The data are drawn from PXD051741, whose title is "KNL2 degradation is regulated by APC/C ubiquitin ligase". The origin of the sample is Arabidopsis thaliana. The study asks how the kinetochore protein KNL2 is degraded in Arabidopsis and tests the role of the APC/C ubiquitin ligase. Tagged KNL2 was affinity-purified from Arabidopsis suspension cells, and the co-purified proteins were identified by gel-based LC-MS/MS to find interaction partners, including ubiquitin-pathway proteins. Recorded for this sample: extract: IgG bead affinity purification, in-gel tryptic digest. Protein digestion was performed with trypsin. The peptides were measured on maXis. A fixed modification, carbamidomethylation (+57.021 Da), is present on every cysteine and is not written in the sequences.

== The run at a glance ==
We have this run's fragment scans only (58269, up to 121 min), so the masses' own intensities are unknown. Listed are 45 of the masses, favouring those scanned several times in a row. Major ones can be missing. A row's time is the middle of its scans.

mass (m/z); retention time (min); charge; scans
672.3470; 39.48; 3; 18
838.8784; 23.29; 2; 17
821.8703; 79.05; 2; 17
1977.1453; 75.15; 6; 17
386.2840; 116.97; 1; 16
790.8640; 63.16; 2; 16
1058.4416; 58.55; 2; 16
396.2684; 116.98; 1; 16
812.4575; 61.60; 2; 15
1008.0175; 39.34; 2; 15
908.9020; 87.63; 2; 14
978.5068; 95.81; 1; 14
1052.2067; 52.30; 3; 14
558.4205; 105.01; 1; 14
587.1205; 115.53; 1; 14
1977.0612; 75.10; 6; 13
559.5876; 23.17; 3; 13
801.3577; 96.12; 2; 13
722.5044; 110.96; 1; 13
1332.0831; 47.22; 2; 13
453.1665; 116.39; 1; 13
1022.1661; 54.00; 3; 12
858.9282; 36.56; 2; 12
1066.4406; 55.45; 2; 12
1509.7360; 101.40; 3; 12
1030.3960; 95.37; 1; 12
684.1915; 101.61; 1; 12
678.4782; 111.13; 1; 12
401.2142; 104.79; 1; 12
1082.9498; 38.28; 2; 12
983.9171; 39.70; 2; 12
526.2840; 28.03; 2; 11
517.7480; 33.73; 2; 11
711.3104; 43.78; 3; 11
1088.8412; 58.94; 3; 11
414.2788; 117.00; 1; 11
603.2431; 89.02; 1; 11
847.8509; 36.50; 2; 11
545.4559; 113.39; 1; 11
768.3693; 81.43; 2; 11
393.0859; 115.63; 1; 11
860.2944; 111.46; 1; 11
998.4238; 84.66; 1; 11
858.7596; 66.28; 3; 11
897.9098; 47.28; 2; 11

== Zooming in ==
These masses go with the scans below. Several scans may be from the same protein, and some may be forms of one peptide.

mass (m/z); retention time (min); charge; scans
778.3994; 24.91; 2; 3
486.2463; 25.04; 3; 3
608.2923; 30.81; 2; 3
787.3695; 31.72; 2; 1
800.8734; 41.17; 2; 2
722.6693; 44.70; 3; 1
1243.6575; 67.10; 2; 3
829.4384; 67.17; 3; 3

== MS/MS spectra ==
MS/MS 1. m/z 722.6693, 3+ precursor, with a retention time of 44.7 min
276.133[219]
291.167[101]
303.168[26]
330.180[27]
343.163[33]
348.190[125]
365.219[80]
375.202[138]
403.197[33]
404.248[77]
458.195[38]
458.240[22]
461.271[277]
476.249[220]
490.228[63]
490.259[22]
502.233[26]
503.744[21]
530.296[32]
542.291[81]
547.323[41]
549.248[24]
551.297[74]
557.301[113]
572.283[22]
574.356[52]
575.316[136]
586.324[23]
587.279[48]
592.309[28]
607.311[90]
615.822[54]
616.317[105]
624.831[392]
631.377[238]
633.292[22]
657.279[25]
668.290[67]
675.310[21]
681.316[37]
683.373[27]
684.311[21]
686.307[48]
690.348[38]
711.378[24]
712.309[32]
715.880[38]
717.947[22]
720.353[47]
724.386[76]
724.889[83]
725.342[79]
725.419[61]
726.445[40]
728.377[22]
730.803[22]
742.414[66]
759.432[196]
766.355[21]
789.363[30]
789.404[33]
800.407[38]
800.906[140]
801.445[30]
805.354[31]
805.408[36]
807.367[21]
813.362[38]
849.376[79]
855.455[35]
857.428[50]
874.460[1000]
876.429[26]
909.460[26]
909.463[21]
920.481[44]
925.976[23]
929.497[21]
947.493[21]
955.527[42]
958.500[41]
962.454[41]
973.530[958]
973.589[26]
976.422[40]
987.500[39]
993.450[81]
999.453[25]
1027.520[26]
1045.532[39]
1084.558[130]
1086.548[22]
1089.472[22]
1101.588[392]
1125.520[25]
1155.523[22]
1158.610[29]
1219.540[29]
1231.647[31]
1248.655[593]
Candidates:
#1 QLQHWDGGAPNLYDISGSAH | more likely than not, 65%
Protein: Twinkle homolog protein, chloroplastic/mitochondrial (At1g30680, B5X582), if the peptide is right
Identified fragments: y5 = 458.195, y7 = 686.307, y8 = 849.376, y9 = 962.454, y11++ = 587.279, b9 = 993.450, b9-NH3 = 976.422, b14-H2O++ = 789.363

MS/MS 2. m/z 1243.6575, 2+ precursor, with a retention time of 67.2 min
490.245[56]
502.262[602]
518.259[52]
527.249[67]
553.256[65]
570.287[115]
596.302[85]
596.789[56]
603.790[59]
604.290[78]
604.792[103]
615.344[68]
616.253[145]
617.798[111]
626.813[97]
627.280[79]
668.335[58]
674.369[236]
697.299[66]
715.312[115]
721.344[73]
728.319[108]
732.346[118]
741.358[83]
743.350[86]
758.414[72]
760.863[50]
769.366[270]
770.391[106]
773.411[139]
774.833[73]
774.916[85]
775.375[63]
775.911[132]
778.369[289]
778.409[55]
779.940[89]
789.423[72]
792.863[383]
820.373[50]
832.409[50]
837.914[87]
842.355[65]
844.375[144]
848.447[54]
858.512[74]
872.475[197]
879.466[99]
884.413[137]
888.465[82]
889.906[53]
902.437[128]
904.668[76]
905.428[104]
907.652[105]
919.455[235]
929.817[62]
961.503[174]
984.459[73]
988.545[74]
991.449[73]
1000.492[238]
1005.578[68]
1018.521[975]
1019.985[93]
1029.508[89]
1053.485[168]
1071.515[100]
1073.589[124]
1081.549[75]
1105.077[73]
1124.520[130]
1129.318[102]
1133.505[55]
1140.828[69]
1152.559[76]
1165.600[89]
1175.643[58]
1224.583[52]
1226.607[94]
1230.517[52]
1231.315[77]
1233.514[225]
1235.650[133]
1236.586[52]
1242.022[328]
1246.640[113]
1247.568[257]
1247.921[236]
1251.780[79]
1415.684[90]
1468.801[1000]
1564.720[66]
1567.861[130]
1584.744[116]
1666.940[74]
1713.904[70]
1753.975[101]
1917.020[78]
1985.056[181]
Candidates:
#1 NLDNLYSVVPGELTVVTGIPNSGK | highly likely, 90%
Protein: Twinkle homolog protein, chloroplastic/mitochondrial (At1g30680, B5X582)
Identified fragments: y5 = 502.262, y6 = 615.344, y8 = 773.411, y9 = 872.475, y15 = 1468.801, y16 = 1567.861, y17 = 1666.940, y18 = 1753.975, y19 = 1917.020, b5 = 570.287, b7 = 820.373, b8 = 919.455, b9 = 1018.521, b16 = 1713.904, b19 = 1985.056, y16-NH3++ = 775.911, b5-NH3 = 553.256, b8-NH3 = 902.437, b9-H2O = 1000.492

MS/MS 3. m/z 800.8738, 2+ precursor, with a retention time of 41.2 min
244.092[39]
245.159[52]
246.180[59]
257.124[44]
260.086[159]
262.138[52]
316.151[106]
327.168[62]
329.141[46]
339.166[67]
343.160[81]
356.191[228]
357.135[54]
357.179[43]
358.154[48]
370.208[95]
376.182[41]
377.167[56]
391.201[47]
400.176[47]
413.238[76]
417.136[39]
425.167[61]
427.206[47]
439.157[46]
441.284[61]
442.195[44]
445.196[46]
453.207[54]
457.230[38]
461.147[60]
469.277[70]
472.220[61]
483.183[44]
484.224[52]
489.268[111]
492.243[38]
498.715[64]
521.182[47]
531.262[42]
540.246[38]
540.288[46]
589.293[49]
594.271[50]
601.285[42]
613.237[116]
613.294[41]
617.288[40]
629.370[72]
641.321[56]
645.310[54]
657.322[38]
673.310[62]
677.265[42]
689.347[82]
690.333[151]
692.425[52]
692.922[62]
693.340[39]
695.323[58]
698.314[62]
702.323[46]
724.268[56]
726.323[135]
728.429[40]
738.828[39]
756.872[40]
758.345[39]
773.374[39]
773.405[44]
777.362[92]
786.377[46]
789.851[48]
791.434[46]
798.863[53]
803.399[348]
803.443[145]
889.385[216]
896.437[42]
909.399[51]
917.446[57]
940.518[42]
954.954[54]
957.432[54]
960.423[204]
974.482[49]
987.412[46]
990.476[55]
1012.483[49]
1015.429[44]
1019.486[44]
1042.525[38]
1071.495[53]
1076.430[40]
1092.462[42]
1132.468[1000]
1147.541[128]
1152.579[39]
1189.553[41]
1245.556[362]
Candidates:
#1 VAGQIGDAYLCYDR | almost certain, 99%
Protein: Twinkle homolog protein, chloroplastic/mitochondrial (At1g30680, B5X582)
Identified fragments: y3 = 453.207, y4 = 613.237, y5 = 726.323, y6 = 889.385, y7 = 960.423, y9 = 1132.468, y10 = 1245.556, b4 = 356.191, b5 = 469.277, b7 = 641.321, b4-NH3 = 339.166, b8-NH3 = 695.323, a5 = 441.284, internal-GDA = 244.092, internal-AGQ = 257.124, internal-IGDA = 357.179, internal-AGQI = 370.208

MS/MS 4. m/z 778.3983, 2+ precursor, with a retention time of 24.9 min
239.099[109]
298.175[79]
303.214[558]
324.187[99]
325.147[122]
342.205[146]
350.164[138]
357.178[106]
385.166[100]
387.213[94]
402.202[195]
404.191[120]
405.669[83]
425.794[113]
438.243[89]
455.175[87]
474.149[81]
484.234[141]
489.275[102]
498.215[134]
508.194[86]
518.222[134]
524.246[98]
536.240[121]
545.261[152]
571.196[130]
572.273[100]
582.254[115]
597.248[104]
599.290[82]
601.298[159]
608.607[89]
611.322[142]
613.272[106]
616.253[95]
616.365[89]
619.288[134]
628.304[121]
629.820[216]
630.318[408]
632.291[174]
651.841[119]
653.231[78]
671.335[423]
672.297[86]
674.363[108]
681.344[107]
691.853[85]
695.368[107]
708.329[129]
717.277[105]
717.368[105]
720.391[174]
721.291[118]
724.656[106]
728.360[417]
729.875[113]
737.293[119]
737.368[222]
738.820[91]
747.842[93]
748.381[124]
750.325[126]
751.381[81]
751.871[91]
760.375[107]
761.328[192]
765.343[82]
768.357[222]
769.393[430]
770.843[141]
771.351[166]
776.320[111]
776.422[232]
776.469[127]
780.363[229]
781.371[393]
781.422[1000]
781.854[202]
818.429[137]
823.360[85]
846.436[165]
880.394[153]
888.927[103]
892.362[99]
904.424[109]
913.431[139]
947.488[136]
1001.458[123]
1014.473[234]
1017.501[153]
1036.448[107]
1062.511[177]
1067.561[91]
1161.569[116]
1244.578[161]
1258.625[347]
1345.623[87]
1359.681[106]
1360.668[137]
Candidates:
#1 VPTPVDTEVEADKR | almost certain, 99%
Protein: Twinkle homolog protein, chloroplastic/mitochondrial (At1g30680, B5X582)
Identified fragments: y2 = 303.214, y4 = 489.275, y7 = 846.436, y8 = 947.488, y9 = 1062.511, y10 = 1161.569, y11 = 1258.625, y11++ = 629.820, y12 = 1359.681, b3 = 298.175, y5-NH3 = 601.298, y12-H2O++ = 671.335, parent-H2O++ = 769.393

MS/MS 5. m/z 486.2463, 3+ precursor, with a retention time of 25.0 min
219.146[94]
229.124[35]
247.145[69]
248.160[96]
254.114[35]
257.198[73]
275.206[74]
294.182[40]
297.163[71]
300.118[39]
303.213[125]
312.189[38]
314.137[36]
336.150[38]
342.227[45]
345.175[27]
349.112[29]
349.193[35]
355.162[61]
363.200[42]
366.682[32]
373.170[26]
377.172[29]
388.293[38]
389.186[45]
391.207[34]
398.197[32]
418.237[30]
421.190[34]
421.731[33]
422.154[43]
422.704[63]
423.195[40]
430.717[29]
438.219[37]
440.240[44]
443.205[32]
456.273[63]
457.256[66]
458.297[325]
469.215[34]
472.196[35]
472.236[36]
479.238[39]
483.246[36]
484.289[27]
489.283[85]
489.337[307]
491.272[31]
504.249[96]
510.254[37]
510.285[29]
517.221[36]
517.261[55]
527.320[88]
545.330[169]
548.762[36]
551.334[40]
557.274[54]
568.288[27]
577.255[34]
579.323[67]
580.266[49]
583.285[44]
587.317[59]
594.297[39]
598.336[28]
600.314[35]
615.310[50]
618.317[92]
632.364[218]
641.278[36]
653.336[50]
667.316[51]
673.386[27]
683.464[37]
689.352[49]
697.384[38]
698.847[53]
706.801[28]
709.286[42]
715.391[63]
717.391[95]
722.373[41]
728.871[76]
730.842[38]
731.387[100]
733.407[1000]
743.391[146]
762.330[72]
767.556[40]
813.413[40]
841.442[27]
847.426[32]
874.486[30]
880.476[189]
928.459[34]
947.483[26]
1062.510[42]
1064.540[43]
Compared with scan 4, this peptide measures about 99.06 Da lighter. Recurring here: scan 4's y2, y4, y8 and y9.
Candidates:
#1 PTPVDTEVEADKR | more likely than not, 80%
Protein: Twinkle homolog protein, chloroplastic/mitochondrial (At1g30680, B5X582), if the peptide is right
Identified fragments: y2 = 303.213, y3 = 418.237, y4 = 489.283, y5 = 618.317, y6 = 717.391, y8 = 947.483, y9 = 1062.510, b5 = 510.254, y5-H2O = 600.314, parent++ = 728.871

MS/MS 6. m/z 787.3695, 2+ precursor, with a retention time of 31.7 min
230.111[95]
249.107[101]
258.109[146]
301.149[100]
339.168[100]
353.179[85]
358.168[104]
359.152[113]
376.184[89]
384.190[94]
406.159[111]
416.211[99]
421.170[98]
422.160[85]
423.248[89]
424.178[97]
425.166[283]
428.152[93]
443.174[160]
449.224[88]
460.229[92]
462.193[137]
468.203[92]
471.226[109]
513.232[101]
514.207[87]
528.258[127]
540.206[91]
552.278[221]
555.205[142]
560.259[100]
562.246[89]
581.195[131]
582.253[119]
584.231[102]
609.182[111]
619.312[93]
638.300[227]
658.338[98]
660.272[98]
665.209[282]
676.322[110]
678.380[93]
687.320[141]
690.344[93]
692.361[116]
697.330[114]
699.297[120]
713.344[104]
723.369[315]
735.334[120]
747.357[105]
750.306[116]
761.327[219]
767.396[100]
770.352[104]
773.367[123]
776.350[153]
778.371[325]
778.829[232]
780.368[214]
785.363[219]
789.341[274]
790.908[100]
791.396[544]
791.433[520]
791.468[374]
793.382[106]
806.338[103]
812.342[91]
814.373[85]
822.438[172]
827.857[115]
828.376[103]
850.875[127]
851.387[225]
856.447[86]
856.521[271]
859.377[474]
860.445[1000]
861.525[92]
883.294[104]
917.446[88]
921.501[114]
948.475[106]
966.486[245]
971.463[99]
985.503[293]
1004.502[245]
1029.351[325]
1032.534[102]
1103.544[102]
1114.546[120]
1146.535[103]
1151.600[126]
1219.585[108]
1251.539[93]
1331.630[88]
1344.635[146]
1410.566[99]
Candidates:
#1 QTETEYVSQM[+15.9949]LTK | highly likely, 90%
Protein: Twinkle homolog protein, chloroplastic/mitochondrial (At1g30680, B5X582)
Identified fragments: y6 = 723.369, y7 = 822.438, y8 = 985.503, y9 = 1114.546, y11 = 1344.635, b2 = 230.111, b3 = 359.152, y5-NH3 = 619.312, y8-CH4SO = 921.501, y10-CH4SO = 1151.600, b4-NH3 = 443.174, parent-H2O++ = 778.371

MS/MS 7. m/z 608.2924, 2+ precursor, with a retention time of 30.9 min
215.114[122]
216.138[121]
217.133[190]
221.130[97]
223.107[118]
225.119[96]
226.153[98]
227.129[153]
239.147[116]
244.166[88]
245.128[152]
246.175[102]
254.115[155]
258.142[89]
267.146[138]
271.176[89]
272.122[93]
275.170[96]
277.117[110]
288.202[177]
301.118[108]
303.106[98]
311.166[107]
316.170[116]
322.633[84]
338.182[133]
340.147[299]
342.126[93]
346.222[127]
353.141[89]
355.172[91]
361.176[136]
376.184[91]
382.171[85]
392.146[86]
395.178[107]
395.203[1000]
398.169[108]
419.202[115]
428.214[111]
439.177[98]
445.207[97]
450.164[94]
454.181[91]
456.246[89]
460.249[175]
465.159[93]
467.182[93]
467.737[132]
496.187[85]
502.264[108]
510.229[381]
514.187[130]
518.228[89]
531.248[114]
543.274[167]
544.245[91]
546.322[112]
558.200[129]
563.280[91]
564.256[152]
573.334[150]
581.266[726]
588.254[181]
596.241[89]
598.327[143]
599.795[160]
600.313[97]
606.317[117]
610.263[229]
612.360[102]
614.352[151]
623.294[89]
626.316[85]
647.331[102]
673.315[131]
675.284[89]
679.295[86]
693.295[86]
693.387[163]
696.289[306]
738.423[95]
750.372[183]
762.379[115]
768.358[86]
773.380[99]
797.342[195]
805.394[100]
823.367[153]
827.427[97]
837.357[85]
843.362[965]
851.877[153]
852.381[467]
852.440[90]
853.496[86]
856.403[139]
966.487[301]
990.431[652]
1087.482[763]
Candidates:
#1 KPFFDADYGR | almost certain, 99%
Protein: Twinkle homolog protein, chloroplastic/mitochondrial (At1g30680, B5X582)
Identified fragments: y3 = 395.203, y4 = 510.229, y5 = 581.266, y6 = 696.289, y7 = 843.362, y8 = 990.431, y9 = 1087.482, y9++ = 544.245, b2 = 226.153, y2-NH3 = 215.114, internal-DADY = 465.159

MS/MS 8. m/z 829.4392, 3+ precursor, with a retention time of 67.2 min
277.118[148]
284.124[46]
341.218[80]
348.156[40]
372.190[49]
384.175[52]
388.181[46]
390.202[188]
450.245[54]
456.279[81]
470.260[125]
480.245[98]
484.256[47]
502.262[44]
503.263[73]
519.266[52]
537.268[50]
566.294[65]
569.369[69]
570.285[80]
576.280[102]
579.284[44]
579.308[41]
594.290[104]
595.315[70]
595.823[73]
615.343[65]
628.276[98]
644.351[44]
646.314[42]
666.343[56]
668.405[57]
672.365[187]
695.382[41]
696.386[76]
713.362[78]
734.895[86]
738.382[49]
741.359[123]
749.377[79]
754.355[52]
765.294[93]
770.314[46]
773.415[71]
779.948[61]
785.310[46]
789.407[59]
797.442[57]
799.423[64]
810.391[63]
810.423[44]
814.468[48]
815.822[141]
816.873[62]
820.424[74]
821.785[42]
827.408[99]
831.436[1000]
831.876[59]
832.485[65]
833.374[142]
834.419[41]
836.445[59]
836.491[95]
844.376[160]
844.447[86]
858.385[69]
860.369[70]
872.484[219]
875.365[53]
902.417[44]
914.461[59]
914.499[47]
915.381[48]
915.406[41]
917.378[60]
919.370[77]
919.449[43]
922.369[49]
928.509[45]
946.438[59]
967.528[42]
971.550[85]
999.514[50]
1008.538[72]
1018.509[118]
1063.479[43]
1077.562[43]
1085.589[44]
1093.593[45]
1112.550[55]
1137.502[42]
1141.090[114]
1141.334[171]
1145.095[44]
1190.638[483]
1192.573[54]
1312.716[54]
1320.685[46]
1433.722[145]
The same neutral mass as scan 2, at another charge and at about the same time. The peaks in common include scan 2's b5, b8, b9, y5, y6, y8 and y9.
Candidates:
#1 NLDNLYSVVPGELTVVTGIPNSGK | highly likely, 90%
Protein: Twinkle homolog protein, chloroplastic/mitochondrial (At1g30680, B5X582)
Identified fragments: y5 = 502.262, y6 = 615.343, y7 = 672.365, y8 = 773.415, y9 = 872.484, y10 = 971.550, y15++ = 734.895, b5 = 570.285, b8 = 919.449, b9 = 1018.509, y4-NH3 = 388.181, y5-H2O = 484.256, b8-NH3 = 902.417

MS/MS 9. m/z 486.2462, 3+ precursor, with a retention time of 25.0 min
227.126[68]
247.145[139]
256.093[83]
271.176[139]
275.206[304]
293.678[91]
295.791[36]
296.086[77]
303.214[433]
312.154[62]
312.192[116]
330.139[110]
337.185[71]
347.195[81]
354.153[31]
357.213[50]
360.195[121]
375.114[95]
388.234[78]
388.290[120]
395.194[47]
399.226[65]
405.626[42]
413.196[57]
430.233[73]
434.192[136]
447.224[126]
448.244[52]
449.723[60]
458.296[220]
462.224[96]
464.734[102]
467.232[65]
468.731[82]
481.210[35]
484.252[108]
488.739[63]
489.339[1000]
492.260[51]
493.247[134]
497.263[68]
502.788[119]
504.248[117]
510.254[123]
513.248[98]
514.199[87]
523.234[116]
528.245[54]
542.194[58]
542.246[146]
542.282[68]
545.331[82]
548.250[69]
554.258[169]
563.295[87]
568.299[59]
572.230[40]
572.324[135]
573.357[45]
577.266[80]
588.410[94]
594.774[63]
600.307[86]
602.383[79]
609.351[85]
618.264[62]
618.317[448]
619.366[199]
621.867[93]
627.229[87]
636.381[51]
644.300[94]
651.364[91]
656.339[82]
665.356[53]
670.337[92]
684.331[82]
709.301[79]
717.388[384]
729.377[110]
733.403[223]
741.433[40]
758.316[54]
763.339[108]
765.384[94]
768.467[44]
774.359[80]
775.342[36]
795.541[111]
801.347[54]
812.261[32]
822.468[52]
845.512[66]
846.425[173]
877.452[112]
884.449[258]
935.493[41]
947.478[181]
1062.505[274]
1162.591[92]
Against scan 4, the neutral mass is about 99.07 Da lighter. Recurring here: scan 4's y2, y7, y8 and y9.
Candidates:
#1 PTPVDTEVEADKR | almost certain, 99%
Protein: Twinkle homolog protein, chloroplastic/mitochondrial (At1g30680, B5X582)
Identified fragments: y2 = 303.214, y5 = 618.317, y6 = 717.388, y7 = 846.425, y8 = 947.478, y9 = 1062.505, b5 = 510.254, y5-H2O = 600.307

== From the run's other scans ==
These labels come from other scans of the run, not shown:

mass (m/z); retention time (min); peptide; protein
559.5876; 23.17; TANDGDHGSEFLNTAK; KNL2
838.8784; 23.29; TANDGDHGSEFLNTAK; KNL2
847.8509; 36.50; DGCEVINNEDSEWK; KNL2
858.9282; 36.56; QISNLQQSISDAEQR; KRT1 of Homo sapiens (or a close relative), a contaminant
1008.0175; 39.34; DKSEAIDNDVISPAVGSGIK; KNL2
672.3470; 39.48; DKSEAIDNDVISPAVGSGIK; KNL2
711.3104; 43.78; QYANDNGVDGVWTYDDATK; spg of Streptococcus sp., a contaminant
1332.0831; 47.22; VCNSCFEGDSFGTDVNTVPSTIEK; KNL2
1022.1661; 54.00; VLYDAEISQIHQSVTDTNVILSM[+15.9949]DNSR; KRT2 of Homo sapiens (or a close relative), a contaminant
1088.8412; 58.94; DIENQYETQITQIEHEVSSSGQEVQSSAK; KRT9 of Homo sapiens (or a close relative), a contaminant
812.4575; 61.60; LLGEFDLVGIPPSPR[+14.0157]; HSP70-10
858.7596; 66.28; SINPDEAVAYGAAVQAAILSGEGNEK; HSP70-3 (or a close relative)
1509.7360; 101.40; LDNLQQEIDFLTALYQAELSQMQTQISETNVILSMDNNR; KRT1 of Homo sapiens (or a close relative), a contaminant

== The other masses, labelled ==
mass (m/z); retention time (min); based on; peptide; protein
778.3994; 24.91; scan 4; VPTPVDTEVEADKR; At1g30680
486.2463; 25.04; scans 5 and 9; PTPVDTEVEADKR; At1g30680
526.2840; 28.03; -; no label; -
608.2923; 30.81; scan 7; KPFFDADYGR; At1g30680
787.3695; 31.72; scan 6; QTETEYVSQM[+15.9949]LTK; At1g30680
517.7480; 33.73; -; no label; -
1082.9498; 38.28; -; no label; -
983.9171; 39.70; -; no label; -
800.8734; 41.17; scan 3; VAGQIGDAYLCYDR; At1g30680
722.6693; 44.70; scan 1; QLQHWDGGAPNLYDISGSAH (uncertain); At1g30680, if the peptide is right
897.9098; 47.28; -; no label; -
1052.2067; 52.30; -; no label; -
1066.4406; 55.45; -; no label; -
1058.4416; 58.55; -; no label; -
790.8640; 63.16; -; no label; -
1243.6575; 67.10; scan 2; NLDNLYSVVPGELTVVTGIPNSGK; At1g30680
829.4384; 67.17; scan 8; NLDNLYSVVPGELTVVTGIPNSGK; At1g30680
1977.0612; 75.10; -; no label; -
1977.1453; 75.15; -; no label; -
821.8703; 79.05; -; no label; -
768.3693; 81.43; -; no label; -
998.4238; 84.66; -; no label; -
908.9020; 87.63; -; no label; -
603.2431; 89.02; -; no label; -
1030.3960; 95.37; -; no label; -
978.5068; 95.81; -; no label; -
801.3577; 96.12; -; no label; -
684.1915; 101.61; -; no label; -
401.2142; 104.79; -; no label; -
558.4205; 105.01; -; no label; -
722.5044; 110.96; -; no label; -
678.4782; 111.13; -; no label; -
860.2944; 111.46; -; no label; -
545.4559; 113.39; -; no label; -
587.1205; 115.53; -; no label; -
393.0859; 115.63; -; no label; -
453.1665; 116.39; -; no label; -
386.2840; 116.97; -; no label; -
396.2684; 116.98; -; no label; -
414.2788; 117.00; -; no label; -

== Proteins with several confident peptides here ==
- Scans 2, 3, 4, 6, 7, 8 and 9: 6 peptides of Twinkle homolog protein, chloroplastic/mitochondrial (At1g30680, B5X582). These scans cover residues 90-103, 443-466, 508-517, 586-598 and 673-686 of its 709 residues. Scans 1 and 5 may belong here too.